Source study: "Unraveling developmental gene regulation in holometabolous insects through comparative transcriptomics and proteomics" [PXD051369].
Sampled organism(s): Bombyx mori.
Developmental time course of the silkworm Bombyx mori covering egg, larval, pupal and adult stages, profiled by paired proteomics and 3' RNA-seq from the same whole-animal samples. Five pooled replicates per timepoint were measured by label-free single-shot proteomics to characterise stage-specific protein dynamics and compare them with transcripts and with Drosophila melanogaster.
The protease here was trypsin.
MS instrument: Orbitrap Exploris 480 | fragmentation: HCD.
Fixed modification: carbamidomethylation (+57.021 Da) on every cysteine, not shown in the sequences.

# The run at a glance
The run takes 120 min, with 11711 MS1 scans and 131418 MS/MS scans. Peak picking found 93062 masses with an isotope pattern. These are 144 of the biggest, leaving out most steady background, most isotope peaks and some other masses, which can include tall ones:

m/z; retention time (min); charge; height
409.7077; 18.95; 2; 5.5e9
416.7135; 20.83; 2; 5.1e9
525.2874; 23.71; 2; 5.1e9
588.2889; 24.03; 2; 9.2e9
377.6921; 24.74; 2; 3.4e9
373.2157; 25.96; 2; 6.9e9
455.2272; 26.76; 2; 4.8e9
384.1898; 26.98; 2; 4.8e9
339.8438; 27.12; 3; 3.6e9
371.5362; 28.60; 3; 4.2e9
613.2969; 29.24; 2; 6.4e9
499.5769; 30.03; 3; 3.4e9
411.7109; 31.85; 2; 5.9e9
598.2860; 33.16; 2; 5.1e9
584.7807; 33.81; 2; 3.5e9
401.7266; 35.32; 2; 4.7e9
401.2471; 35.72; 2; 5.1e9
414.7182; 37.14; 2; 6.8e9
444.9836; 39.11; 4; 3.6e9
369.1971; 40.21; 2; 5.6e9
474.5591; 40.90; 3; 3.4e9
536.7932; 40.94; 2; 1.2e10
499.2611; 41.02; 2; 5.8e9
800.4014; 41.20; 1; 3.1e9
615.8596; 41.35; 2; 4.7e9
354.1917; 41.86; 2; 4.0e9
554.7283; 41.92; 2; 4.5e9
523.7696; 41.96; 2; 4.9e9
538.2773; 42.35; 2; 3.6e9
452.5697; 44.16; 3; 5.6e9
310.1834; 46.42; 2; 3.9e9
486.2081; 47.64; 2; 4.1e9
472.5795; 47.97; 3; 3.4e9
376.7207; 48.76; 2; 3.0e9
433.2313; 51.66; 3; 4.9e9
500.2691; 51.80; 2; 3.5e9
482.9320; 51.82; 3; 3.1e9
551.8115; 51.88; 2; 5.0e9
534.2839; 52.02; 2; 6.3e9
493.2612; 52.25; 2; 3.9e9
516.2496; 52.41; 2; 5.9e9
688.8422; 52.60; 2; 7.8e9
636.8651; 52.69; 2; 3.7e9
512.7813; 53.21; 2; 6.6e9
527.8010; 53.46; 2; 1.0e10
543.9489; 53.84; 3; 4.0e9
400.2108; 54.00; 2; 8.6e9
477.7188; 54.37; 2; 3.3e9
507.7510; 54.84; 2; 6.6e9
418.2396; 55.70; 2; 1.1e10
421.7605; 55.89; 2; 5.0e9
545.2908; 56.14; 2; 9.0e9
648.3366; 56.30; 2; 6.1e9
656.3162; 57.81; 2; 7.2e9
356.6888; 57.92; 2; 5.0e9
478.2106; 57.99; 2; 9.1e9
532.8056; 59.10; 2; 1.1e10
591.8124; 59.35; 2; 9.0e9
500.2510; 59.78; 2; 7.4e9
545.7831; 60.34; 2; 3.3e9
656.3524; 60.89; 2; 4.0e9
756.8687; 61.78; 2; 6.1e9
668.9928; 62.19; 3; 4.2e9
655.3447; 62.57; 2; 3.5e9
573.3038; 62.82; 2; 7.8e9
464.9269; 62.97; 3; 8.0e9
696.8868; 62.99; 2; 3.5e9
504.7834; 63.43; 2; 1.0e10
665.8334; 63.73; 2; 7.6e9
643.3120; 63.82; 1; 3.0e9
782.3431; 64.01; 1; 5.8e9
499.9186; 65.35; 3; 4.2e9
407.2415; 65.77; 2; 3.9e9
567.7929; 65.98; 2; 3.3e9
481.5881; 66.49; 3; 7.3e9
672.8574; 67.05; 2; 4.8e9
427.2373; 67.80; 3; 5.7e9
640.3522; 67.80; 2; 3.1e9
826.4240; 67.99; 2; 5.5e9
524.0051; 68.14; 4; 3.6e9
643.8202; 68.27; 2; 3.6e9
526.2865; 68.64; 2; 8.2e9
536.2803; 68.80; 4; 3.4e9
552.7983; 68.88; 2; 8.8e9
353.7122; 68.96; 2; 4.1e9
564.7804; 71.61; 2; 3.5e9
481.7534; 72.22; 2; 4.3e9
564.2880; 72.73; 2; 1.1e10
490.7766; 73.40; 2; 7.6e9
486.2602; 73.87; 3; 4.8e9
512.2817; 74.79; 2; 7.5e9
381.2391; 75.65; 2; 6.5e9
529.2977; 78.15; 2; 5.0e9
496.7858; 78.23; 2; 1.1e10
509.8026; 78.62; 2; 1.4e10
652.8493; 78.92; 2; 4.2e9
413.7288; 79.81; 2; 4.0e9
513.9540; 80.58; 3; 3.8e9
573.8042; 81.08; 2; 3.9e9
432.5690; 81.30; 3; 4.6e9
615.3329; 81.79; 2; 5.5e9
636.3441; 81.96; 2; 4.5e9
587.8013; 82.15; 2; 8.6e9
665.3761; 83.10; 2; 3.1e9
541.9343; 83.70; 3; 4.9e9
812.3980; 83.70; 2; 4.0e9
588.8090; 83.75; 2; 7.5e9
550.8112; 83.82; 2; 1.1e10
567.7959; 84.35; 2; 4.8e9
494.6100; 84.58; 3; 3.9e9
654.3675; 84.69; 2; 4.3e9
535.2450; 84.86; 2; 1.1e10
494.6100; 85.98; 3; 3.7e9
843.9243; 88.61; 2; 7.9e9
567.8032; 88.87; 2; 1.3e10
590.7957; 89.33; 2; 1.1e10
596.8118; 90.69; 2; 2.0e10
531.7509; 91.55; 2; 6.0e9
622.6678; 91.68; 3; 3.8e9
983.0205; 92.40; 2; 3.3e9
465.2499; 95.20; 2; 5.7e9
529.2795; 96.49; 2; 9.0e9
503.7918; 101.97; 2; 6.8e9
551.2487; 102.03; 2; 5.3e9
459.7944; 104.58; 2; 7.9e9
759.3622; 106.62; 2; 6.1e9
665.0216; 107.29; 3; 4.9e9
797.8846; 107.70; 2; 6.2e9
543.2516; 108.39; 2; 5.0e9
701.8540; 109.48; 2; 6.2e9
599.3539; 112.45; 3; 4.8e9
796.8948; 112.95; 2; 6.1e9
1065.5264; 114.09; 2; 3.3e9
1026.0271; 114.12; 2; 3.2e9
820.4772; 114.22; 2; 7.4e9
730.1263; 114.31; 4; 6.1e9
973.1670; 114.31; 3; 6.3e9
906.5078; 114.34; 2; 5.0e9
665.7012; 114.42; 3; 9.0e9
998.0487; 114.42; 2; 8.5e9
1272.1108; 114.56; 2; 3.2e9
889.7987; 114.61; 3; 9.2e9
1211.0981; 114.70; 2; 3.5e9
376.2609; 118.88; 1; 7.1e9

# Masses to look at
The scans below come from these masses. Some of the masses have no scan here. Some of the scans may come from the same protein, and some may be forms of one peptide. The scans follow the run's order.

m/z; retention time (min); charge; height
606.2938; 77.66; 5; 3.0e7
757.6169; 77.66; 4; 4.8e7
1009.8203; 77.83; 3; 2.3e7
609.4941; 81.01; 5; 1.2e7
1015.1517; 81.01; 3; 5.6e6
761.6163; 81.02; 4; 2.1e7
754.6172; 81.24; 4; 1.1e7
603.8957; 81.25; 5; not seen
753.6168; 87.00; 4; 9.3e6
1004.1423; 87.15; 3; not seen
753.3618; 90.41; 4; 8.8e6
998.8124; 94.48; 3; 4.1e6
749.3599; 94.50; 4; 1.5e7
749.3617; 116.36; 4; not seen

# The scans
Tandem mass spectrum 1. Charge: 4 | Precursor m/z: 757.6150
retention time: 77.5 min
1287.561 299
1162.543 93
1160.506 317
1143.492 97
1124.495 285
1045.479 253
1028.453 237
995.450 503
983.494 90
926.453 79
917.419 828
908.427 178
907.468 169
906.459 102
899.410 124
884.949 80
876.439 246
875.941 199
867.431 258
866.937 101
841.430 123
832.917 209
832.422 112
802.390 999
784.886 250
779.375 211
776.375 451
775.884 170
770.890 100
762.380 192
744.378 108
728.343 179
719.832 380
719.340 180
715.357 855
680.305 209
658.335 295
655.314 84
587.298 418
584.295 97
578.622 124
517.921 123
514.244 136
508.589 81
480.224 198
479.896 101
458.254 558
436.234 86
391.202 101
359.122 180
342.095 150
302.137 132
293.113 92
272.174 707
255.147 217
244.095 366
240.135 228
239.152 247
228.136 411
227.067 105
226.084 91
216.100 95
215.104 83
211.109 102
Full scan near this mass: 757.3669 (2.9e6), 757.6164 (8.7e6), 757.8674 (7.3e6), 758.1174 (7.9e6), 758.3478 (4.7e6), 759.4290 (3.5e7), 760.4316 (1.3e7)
Annotated peaks:
- y2+ +PR, 272.17
- y3+ +W, 458.25
- y4+ +E, 587.30
- y5+ +A, 658.34
- y6+ +G, 715.36
- y7+ +S, 802.39
- y8+ +D, 917.42
- y9+ +Q, 1045.48
- y10+ +D, 1160.51
- b12++, 728.34
- b13++ +L, 784.89
- b14++ +I, 841.43
- b15++ +S, 884.95
- y2-NH3+, 255.15
- y8-H2O+, 899.41
- y9-NH3+, 1028.45
- b2-H2O+, 239.15
- b2-NH3+, 240.14
- b11-NH3++, 655.31
- b12-H2O++, 719.34
- b12-NH3++, 719.83
- b13-H2O++, 775.88
- b13-NH3++, 776.38
- b14-H2O++, 832.42
- b14-NH3++, 832.92
- b15-H2O++, 875.94
- b15-NH3++, 876.44
- VD internal, 215.10
- SGA internal, 216.10
- DQ internal, 244.10
- SVD internal, 302.14
- DQD internal, 359.12
ID: QKAEVYSHVHM(+15.99)ELISVDQDSGAEWPR
Confidence: confident, 99%
Source protein: Vitellogenin (VG, Q27309)
Probably co-isolated: LNYESEVEDNFR [z=2] - b2+ 228.14, b3+ 391.20, y3+ 436.23, y5+ 680.31, y6+ 779.38, y8+ 995.45, y9+ 1124.50, y10+ 1287.56

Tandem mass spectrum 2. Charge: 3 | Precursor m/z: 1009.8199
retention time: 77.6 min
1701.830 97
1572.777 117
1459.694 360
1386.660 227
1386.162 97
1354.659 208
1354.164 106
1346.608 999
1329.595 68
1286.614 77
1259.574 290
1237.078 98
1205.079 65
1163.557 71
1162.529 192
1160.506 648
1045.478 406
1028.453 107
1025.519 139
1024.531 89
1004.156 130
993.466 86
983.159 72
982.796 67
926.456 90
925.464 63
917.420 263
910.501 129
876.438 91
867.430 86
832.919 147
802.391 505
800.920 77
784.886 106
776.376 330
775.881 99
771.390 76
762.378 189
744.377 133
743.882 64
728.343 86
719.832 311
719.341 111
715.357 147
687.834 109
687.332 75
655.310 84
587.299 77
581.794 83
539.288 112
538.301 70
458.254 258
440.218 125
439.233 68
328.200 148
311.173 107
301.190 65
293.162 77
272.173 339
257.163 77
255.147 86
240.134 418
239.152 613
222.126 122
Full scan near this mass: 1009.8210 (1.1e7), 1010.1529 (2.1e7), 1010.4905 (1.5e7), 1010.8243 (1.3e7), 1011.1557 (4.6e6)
Same neutral mass as scan 1, in a different charge state and at about the same time. Recurring here: that scan's y2+, y3+, y4+, y6+, y7+, y8+, y9+ and y10+.
Annotated peaks:
- y2+ +PR, 272.17
- y3+ +W, 458.25
- y4+ +E, 587.30
- y6+ +GA, 715.36
- y7+ +S, 802.39
- y8+ +D, 917.42
- y9+ +Q, 1045.48
- y10+ +D, 1160.51
- y11+ +V, 1259.57
- y12+ +S, 1346.61
- y13+ +I, 1459.69
- y14+ +L, 1572.78
- y15+ +E, 1701.83
- y17++ +HM(+15.99), 993.47
- y24++, 1386.16
- b2+ +QK, 257.16
- b3+ +A, 328.20
- b12++, 728.34
- b13++ +L, 784.89
- y2-NH3+, 255.15
- y9-NH3+, 1028.45
- b2-H2O+, 239.15
- b2-NH3+, 240.13
- b3-NH3+, 311.17
- b4-H2O+, 439.23
- b4-NH3+, 440.22
- b5-H2O+, 538.30
- b5-NH3+, 539.29
- b8-H2O+, 925.46
- b9-H2O+, 1024.53
- b9-NH3+, 1025.52
- b10-NH3++, 581.79
- b11-NH3++, 655.31
- b12-H2O++, 719.34
- b12-NH3++, 719.83
- b13-H2O++, 775.88
- b13-NH3++, 776.38
- b14-NH3++, 832.92
- b15-NH3++, 876.44
- y24++ iso1, 1386.66
ID: QKAEVYSHVHM(+15.99)ELISVDQDSGAEWPR
Confidence: confident, 99%
Source protein: Vitellogenin (VG, Q27309)

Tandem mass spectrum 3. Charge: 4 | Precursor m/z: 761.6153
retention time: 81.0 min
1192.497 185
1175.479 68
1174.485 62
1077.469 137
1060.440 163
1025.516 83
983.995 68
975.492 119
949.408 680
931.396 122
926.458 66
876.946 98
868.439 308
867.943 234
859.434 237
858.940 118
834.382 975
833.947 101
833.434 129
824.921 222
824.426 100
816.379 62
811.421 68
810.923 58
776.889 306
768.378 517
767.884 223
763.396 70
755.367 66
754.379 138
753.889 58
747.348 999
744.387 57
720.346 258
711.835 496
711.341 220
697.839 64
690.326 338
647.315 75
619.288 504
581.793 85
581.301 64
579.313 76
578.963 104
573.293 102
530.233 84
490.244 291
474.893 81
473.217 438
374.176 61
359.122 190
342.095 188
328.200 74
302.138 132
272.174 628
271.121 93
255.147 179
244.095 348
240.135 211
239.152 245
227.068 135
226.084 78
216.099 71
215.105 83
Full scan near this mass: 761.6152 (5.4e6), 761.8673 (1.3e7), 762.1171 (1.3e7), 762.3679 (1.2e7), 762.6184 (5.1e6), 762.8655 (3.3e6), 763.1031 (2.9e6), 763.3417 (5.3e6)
Annotated peaks:
- y2+ +PR, 272.17
- y3+ +W(+31.99), 490.24
- y4+ +E, 619.29
- y5+ +A, 690.33
- y6+ +G, 747.35
- y6++, 374.18
- y7+ +S, 834.38
- y8+ +D, 949.41
- y9+ +Q, 1077.47
- y10+ +D, 1192.50
- b3+ +QKA, 328.20
- b12++, 720.35
- b13++ +L, 776.89
- b14++ +I, 833.43
- b15++ +S, 876.95
- b17++ +VD, 984.00
- y2-NH3+, 255.15
- y3-NH3+, 473.22
- y8-H2O+, 931.40
- y9-NH3+, 1060.44
- y9-H2O++, 530.23
- y10-H2O+, 1174.49
- y10-NH3+, 1175.48
- b2-H2O+, 239.15
- b2-NH3+, 240.14
- b9-NH3+, 1025.52
- b10-H2O++, 581.30
- b10-NH3++, 581.79
- b11-NH3++, 647.32
- b12-H2O++, 711.34
- b12-NH3++, 711.84
- b13-H2O++, 767.88
- b13-NH3++, 768.38
- b14-H2O++, 824.43
- b14-NH3++, 824.92
- b15-H2O++, 867.94
- b15-NH3++, 868.44
- VD internal, 215.11
- SGA internal, 216.10
- DQ internal, 244.10
- SVD internal, 302.14
- DQD internal, 359.12
ID: QKAEVYSHVHMELISVDQDSGAEW(+31.99)PR
Confidence: probable, 90%
Source protein: Vitellogenin (VG, Q27309)

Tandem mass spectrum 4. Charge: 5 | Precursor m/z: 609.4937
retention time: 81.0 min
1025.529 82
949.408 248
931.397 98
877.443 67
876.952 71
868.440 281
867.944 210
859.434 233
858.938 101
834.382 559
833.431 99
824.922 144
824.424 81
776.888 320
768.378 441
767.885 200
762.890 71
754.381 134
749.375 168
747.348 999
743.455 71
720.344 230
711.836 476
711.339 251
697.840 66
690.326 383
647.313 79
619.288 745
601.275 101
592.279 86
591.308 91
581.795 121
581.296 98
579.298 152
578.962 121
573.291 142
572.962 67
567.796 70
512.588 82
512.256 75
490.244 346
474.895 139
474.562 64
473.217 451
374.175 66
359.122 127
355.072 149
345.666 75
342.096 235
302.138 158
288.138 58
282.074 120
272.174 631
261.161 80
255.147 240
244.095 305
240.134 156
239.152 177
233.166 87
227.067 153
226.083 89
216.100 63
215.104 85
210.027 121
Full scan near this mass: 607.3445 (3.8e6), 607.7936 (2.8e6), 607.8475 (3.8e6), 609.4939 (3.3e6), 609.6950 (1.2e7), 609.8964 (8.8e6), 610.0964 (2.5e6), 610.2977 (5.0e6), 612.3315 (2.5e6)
Annotated peaks:
- y2+ +PR, 272.17
- y3+ +W(+31.99), 490.24
- y4+ +E, 619.29
- y5+ +A, 690.33
- y5++, 345.67
- y6+ +G, 747.35
- y6++, 374.18
- y7+ +S, 834.38
- y8+ +D, 949.41
- b12++, 720.34
- b13++ +L, 776.89
- b14++ +I, 833.43
- b15++ +S, 876.95
- y2-NH3+, 255.15
- y3-NH3+, 473.22
- y4-H2O+, 601.28
- y8-H2O+, 931.40
- b2-H2O+, 239.15
- b2-NH3+, 240.13
- b10-H2O++, 581.30
- b10-NH3++, 581.80
- b11-NH3++, 647.31
- b12-H2O++, 711.34
- b12-NH3++, 711.84
- b13-H2O++, 767.89
- b13-NH3++, 768.38
- b14-H2O++, 824.42
- b14-NH3++, 824.92
- b15-H2O++, 867.94
- b15-NH3++, 868.44
- VD internal, 215.10
- SGA internal, 216.10
- DQ internal, 244.10
- SVD internal, 302.14
- DQD internal, 359.12
ID: QKAEVYSHVHMELISVDQDSGAEW(+31.99)PR
Confidence: possible, 40%
Source protein: Vitellogenin (VG, Q27309), if the peptide is right

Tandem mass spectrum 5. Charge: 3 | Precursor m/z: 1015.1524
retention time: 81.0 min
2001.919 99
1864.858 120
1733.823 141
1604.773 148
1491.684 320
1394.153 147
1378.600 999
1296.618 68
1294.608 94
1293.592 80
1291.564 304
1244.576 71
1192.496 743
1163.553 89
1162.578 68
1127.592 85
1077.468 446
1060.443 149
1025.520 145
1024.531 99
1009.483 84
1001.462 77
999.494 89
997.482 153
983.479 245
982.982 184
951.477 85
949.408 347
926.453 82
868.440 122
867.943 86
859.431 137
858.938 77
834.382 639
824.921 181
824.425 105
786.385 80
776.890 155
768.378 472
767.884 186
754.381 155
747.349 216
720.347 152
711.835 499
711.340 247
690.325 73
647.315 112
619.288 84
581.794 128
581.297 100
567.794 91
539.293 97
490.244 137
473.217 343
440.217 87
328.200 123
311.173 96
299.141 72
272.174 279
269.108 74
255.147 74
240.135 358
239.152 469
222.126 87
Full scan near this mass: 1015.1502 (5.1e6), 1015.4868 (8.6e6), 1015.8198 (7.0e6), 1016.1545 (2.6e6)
Same neutral mass as scan 3, in a different charge state and at about the same time. Recurring here: scan 3's y3+, y4+, y5+, y6+, y7+, y8+, y9+ and y10+.
Annotated peaks:
- y2+ +PR, 272.17
- y3+ +W(+31.99), 490.24
- y4+ +E, 619.29
- y5+ +A, 690.33
- y6+ +G, 747.35
- y7+ +S, 834.38
- y8+ +D, 949.41
- y9+ +Q, 1077.47
- y10+ +D, 1192.50
- y11+ +V, 1291.56
- y12+ +S, 1378.60
- y13+ +I, 1491.68
- y14+ +L, 1604.77
- y15+ +E, 1733.82
- y16+ +M, 1864.86
- y17+ +H, 2001.92
- y17++, 1001.46
- y21++, 1244.58
- y24++ +AEV, 1394.15
- b3+ +QKA, 328.20
- b12++, 720.35
- b13++ +L, 776.89
- y2-NH3+, 255.15
- y3-NH3+, 473.22
- y9-NH3+, 1060.44
- b2-H2O+, 239.15
- b2-NH3+, 240.14
- b3-NH3+, 311.17
- b4-NH3+, 440.22
- b5-NH3+, 539.29
- b8-NH3+, 926.45
- b9-H2O+, 1024.53
- b9-NH3+, 1025.52
- b10-NH3+, 1162.58
- b10-H2O++, 581.30
- b10-NH3++, 581.79
- b11-NH3++, 647.32
- b12-H2O++, 711.34
- b12-NH3++, 711.84
- b13-H2O++, 767.88
- b13-NH3++, 768.38
- b14-H2O++, 824.43
- b14-NH3++, 824.92
- b15-H2O++, 867.94
- b15-NH3++, 868.44
- prec-NH3+++, 1009.48
- HM internal, 269.11
ID: QKAEVYSHVHMELISVDQDSGAEW(+31.99)PR
Confidence: probable, 90%
Source protein: Vitellogenin (VG, Q27309)

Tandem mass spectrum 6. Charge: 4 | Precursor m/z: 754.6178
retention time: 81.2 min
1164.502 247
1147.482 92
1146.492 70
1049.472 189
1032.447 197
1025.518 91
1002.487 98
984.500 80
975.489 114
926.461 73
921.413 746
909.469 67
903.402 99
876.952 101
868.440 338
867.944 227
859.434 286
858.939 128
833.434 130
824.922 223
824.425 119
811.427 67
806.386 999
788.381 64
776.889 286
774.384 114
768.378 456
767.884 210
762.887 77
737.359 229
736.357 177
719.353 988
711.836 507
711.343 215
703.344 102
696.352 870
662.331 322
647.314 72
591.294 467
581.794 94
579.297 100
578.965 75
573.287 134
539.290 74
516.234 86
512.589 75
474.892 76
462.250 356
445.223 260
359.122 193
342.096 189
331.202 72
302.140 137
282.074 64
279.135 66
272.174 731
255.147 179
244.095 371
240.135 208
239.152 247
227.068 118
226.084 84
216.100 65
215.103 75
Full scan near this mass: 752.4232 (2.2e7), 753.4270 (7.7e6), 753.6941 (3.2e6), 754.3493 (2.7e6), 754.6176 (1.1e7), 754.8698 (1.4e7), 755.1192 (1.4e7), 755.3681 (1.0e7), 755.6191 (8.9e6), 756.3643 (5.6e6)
Annotated peaks:
- y2+ +PR, 272.17
- y3+ +W(+3.99), 462.25
- y4+ +E, 591.29
- y5+ +A, 662.33
- y6+ +G, 719.35
- y7+ +S, 806.39
- y8+ +D, 921.41
- y9+ +Q, 1049.47
- y10+ +D, 1164.50
- b13++, 776.89
- b14++ +I, 833.43
- b15++ +S, 876.95
- b19+++, 737.36
- y2-NH3+, 255.15
- y3-NH3+, 445.22
- y4-H2O+, 573.29
- y7-H2O+, 788.38
- y8-H2O+, 903.40
- y9-NH3+, 1032.45
- y9-H2O++, 516.23
- y10-H2O+, 1146.49
- y10-NH3+, 1147.48
- b2-H2O+, 239.15
- b2-NH3+, 240.14
- b5-NH3+, 539.29
- b9-NH3+, 1025.52
- b10-NH3++, 581.79
- b11-NH3++, 647.31
- b12-H2O++, 711.34
- b12-NH3++, 711.84
- b13-H2O++, 767.88
- b13-NH3++, 768.38
- b14-H2O++, 824.43
- b14-NH3++, 824.92
- b15-H2O++, 867.94
- b15-NH3++, 868.44
- b17-NH3++, 975.49
- VD internal, 215.10
- SGA internal, 216.10
- DQ internal, 244.10
- DQD internal, 359.12
ID: QKAEVYSHVHMELISVDQDSGAEW(+3.99)PR
Confidence: possible, 40%
Source protein: Vitellogenin (VG, Q27309), if the peptide is right

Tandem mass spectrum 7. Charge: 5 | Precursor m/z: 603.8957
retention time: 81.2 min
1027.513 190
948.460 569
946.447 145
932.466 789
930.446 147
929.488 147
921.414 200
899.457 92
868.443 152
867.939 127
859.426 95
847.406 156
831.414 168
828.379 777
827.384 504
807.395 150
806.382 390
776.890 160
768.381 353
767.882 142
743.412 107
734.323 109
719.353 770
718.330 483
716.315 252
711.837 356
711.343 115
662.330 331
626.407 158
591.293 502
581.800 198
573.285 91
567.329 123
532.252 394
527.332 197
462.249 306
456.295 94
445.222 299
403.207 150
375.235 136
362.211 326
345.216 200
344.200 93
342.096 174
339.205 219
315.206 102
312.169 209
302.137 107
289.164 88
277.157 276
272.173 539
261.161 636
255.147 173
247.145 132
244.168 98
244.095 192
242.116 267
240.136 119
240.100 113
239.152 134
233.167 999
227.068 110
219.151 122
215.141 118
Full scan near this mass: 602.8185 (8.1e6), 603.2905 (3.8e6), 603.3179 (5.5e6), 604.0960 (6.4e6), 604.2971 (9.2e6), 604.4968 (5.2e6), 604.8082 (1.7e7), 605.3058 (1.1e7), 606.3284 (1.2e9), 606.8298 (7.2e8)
Annotated peaks:
- y2+ +PR, 272.17
- y3+ +W(+3.99), 462.25
- y4+ +E, 591.29
- y5+ +A, 662.33
- y6+ +G, 719.35
- y7+ +S, 806.38
- y8+ +D, 921.41
- b13++, 776.89
- y2-NH3+, 255.15
- y3-NH3+, 445.22
- y4-H2O+, 573.29
- b2-H2O+, 239.15
- b2-NH3+, 240.14
- b12-H2O++, 711.34
- b12-NH3++, 711.84
- b13-H2O++, 767.88
- b13-NH3++, 768.38
- b15-H2O++, 867.94
- SVD internal, 302.14
- b15-H2O++ iso1, 868.44
ID: QKAEVYSHVHMELISVDQDSGAEW(+3.99)PR
Confidence: possible, 40%
Source protein: Vitellogenin (VG, Q27309), if the peptide is right

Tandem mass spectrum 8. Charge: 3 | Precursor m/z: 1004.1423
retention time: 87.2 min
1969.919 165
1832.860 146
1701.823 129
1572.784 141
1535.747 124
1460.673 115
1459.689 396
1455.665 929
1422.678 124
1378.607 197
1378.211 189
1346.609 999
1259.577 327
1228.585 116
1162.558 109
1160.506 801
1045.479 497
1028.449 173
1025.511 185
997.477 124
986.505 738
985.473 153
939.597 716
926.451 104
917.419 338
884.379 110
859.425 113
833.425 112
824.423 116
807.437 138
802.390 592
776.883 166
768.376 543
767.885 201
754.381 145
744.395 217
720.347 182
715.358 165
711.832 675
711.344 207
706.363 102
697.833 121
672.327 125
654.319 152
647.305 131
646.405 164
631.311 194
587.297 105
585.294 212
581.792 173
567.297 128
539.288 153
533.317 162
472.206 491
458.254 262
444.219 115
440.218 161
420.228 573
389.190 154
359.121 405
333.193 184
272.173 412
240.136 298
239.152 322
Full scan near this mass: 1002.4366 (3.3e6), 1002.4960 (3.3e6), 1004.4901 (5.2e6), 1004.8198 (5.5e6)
Against scan 1, the neutral mass is about 17.03 Da lighter. Recurring here: that scan's y2+, y3+, y4+, y6+, y7+, y8+, y9+ and y10+.
Annotated peaks:
- y2+ +PR, 272.17
- y3+ +W, 458.25
- y4+ +E, 587.30
- y6+ +GA, 715.36
- y7+ +S, 802.39
- y8+ +D, 917.42
- y9+ +Q, 1045.48
- y10+ +D, 1160.51
- y11+ +V, 1259.58
- y12+ +S, 1346.61
- y13+ +I, 1459.69
- y14+ +L, 1572.78
- y15+ +E, 1701.82
- b2+ +(-17.03)-QK, 240.14
- b4+ +AE, 440.22
- b5+ +V, 539.29
- b8+ +YSH, 926.45
- b9+ +V, 1025.51
- b10++ +H, 581.79
- y9-NH3+, 1028.45
- DQD internal, 359.12
ID: (-17.03)-QKAEVYSHVHM(+15.99)ELISVDQDSGAEWPR
Confidence: confident, 99%
Source protein: Vitellogenin (VG, Q27309)

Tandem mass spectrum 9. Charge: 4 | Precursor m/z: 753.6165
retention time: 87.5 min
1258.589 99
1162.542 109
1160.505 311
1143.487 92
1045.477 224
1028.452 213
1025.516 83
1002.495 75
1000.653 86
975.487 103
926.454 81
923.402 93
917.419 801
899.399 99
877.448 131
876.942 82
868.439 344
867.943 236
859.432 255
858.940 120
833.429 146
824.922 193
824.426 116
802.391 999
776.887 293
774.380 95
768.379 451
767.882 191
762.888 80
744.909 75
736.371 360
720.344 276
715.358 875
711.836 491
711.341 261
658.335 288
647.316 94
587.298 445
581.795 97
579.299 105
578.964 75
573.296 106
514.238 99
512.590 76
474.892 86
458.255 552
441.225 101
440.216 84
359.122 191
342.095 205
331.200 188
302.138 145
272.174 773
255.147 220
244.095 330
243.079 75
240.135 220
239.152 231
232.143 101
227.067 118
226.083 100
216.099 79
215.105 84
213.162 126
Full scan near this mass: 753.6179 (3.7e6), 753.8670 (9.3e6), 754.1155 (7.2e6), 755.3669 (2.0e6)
Relative to scan 1, the neutral mass is about 15.99 Da lighter. The peaks in common include scan 1's y3+, y4+, y5+, y6+, y7+, y8+, y9+ and y10+. Shifted by that mass, divided by the ion's charge: that scan's b12++ to 720.34, b13++ to 776.89, b14++ to 833.43, b15++ to 876.94.
Annotated peaks:
- y2+ +PR, 272.17
- y3+ +W, 458.26
- y4+ +E, 587.30
- y5+ +A, 658.34
- y6+ +G, 715.36
- y7+ +S, 802.39
- y8+ +D, 917.42
- y9+ +Q, 1045.48
- y10+ +D, 1160.51
- b12++, 720.34
- b13++ +L, 776.89
- b14++ +I, 833.43
- b15++ +S, 876.94
- y2-NH3+, 255.15
- y3-NH3+, 441.23
- y8-H2O+, 899.40
- y9-NH3+, 1028.45
- y9-H2O++, 514.24
- y10-NH3+, 1143.49
- b2-H2O+, 239.15
- b2-NH3+, 240.14
- b4-NH3+, 440.22
- b9-NH3+, 1025.52
- b10-NH3++, 581.80
- b11-NH3++, 647.32
- b12-H2O++, 711.34
- b12-NH3++, 711.84
- b13-H2O++, 767.88
- b13-NH3++, 768.38
- b14-H2O++, 824.43
- b14-NH3++, 824.92
- b15-H2O++, 867.94
- b15-NH3++, 868.44
- b17-NH3++, 975.49
- VD internal, 215.11
- SGA internal, 216.10
- DQ internal, 244.10
- SVD internal, 302.14
- DQD internal, 359.12
- b15++ iso1, 877.45
ID: QKAEVYSHVHMELISVDQDSGAEWPR
Confidence: confident, 99%
Source protein: Vitellogenin (VG, Q27309)

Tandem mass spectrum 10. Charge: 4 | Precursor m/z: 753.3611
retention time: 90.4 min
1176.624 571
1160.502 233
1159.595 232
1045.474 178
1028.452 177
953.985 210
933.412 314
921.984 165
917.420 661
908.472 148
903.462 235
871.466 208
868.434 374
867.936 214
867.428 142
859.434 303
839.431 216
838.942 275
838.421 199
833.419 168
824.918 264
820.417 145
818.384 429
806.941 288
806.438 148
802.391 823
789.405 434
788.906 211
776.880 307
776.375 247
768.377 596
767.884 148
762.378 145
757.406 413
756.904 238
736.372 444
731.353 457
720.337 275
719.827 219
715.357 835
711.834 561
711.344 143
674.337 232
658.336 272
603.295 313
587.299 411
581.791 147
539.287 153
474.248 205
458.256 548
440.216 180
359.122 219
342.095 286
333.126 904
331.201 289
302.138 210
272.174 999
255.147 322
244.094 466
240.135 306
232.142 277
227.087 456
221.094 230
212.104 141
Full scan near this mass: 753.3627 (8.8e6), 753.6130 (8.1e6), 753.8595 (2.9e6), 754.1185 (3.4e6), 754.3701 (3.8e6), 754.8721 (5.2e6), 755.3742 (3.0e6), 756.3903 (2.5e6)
Same neutral mass as scan 8, at another charge, but 3 min later. The peaks in common include that scan's y2+, y3+, y4+, y6+, y7+, y8+, y9+ and y10+.
Annotated peaks:
- y2+ +PR, 272.17
- y3+ +W, 458.26
- y4+ +E, 587.30
- y5+ +A, 658.34
- y6+ +G, 715.36
- y7+ +S, 802.39
- y8+ +D, 917.42
- y9+ +Q, 1045.47
- y10+ +D, 1160.50
- b2+ +(-17.03)-QK, 240.14
- b4+ +AE, 440.22
- b5+ +V, 539.29
- b10++, 581.79
- b12++ +M(+15.99)E, 719.83
- b13++ +L, 776.38
- y2-NH3+, 255.15
- y9-NH3+, 1028.45
- b15-H2O++, 867.43
- SVD internal, 302.14
- DQD internal, 359.12
- b13++ iso1, 776.88
- b15-H2O++ iso1, 867.94
- b15-H2O++ iso2, 868.43
ID: (-17.03)-QKAEVYSHVHM(+15.99)ELISVDQDSGAEWPR
Confidence: confident, 99%
Source protein: Vitellogenin (VG, Q27309)

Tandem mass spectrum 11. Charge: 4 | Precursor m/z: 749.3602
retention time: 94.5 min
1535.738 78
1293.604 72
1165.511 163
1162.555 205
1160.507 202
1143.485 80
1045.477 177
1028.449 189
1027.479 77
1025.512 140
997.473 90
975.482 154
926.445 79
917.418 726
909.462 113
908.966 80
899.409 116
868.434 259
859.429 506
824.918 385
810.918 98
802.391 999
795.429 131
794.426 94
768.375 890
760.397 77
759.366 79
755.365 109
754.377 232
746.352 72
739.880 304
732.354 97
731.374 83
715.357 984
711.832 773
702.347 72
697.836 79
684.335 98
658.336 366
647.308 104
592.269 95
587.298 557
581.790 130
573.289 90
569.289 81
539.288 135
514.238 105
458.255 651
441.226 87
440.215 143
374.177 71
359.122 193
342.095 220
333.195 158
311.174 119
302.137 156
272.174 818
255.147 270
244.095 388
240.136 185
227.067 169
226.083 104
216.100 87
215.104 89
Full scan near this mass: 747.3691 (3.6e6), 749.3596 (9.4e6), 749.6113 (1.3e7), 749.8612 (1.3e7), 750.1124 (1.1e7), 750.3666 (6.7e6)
Compared with scan 8, this peptide measures about 15.99 Da lighter. The peaks in common include scan 8's y2+, y3+, y4+, y6+, y7+, y8+, y9+ and y10+.
Annotated peaks:
- y2+ +PR, 272.17
- y3+ +W, 458.26
- y4+ +E, 587.30
- y5+ +A, 658.34
- y6+ +G, 715.36
- y7+ +S, 802.39
- y8+ +D, 917.42
- y9+ +Q, 1045.48
- y10+ +D, 1160.51
- b2+ +(-17.03)-QK, 240.14
- b3+ +A, 311.17
- b4+ +E, 440.22
- b5+ +V, 539.29
- b6+ +Y, 702.35
- b8+ +SH, 926.45
- b9+ +V, 1025.51
- b10++ +H, 581.79
- b11+ +M, 1293.60
- b11++, 647.31
- b12++ +E, 711.83
- b13+ +L, 1535.74
- b13++, 768.38
- b14++ +I, 824.92
- b15++ +S, 868.43
- b17++ +VD, 975.48
- y2-NH3+, 255.15
- y3-NH3+, 441.23
- y4-H2O+, 569.29
- y8-H2O+, 899.41
- y9-NH3+, 1028.45
- y9-H2O++, 514.24
- y10-NH3+, 1143.49
- b6-H2O+, 684.34
- b13-H2O++, 759.37
- b15-H2O++, 859.43
- b16-H2O++, 908.97
- b16-NH3++, 909.46
- VD internal, 215.10
- SGA internal, 216.10
- DQ internal, 244.10
- SVD internal, 302.14
- DQD internal, 359.12
- MEL internal, 374.18
ID: (-17.03)-QKAEVYSHVHMELISVDQDSGAEWPR
Confidence: confident, 99%
Source protein: Vitellogenin (VG, Q27309)

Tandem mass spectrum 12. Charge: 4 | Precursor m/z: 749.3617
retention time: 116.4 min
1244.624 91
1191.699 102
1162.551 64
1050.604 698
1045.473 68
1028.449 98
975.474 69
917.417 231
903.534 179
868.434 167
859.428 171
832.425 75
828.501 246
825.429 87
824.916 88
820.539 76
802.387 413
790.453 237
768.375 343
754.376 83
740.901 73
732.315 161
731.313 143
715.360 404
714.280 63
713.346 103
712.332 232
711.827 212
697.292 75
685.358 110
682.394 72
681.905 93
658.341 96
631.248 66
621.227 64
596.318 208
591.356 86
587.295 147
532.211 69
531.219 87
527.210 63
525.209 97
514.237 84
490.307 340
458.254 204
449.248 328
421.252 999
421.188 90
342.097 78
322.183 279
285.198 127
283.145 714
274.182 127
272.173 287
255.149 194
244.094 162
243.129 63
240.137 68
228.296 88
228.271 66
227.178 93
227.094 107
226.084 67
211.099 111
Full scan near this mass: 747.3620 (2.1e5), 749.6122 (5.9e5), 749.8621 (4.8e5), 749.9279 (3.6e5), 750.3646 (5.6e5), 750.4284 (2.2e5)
Same precursor as scan 11, but 22 min later. Shared peaks include scan 11's y2+, y3+, y4+, y5+, y6+, y7+, y8+ and y9+.
Annotated peaks:
- y2+ +PR, 272.17
- y3+ +W, 458.25
- y4+ +E, 587.30
- y5+ +A, 658.34
- y6+ +G, 715.36
- y7+ +S, 802.39
- y8+ +D, 917.42
- y9+ +Q, 1045.47
- b2+ +(-17.03)-QK, 240.14
- b12++, 711.83
- b13++ +L, 768.38
- b14++ +I, 824.92
- b15++ +S, 868.43
- b17++ +VD, 975.47
- y2-NH3+, 255.15
- y9-NH3+, 1028.45
- y9-H2O++, 514.24
- b15-H2O++, 859.43
- b12++ iso1, 712.33
ID: (-17.03)-QKAEVYSHVHMELISVDQDSGAEWPR
Confidence: confident, 99%
Source protein: Vitellogenin (VG, Q27309)

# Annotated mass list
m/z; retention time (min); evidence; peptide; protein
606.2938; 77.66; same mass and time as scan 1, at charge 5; QKAEVYSHVHM(+15.99)ELISVDQDSGAEWPR; VG
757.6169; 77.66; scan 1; QKAEVYSHVHM(+15.99)ELISVDQDSGAEWPR; VG
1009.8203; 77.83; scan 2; QKAEVYSHVHM(+15.99)ELISVDQDSGAEWPR; VG
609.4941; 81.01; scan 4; QKAEVYSHVHMELISVDQDSGAEW(+31.99)PR (only a guess); VG, if the peptide is right
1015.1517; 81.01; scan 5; QKAEVYSHVHMELISVDQDSGAEW(+31.99)PR; VG
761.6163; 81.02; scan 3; QKAEVYSHVHMELISVDQDSGAEW(+31.99)PR; VG
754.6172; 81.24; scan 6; QKAEVYSHVHMELISVDQDSGAEW(+3.99)PR (only a guess); VG, if the peptide is right
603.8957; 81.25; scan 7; QKAEVYSHVHMELISVDQDSGAEW(+3.99)PR (only a guess); VG, if the peptide is right
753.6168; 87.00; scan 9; QKAEVYSHVHMELISVDQDSGAEWPR; VG
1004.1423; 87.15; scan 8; (-17.03)-QKAEVYSHVHM(+15.99)ELISVDQDSGAEWPR; VG
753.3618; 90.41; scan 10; (-17.03)-QKAEVYSHVHM(+15.99)ELISVDQDSGAEWPR; VG
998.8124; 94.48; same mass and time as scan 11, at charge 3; (-17.03)-QKAEVYSHVHMELISVDQDSGAEWPR; VG
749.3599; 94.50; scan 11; (-17.03)-QKAEVYSHVHMELISVDQDSGAEWPR; VG
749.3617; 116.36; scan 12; (-17.03)-QKAEVYSHVHMELISVDQDSGAEWPR; VG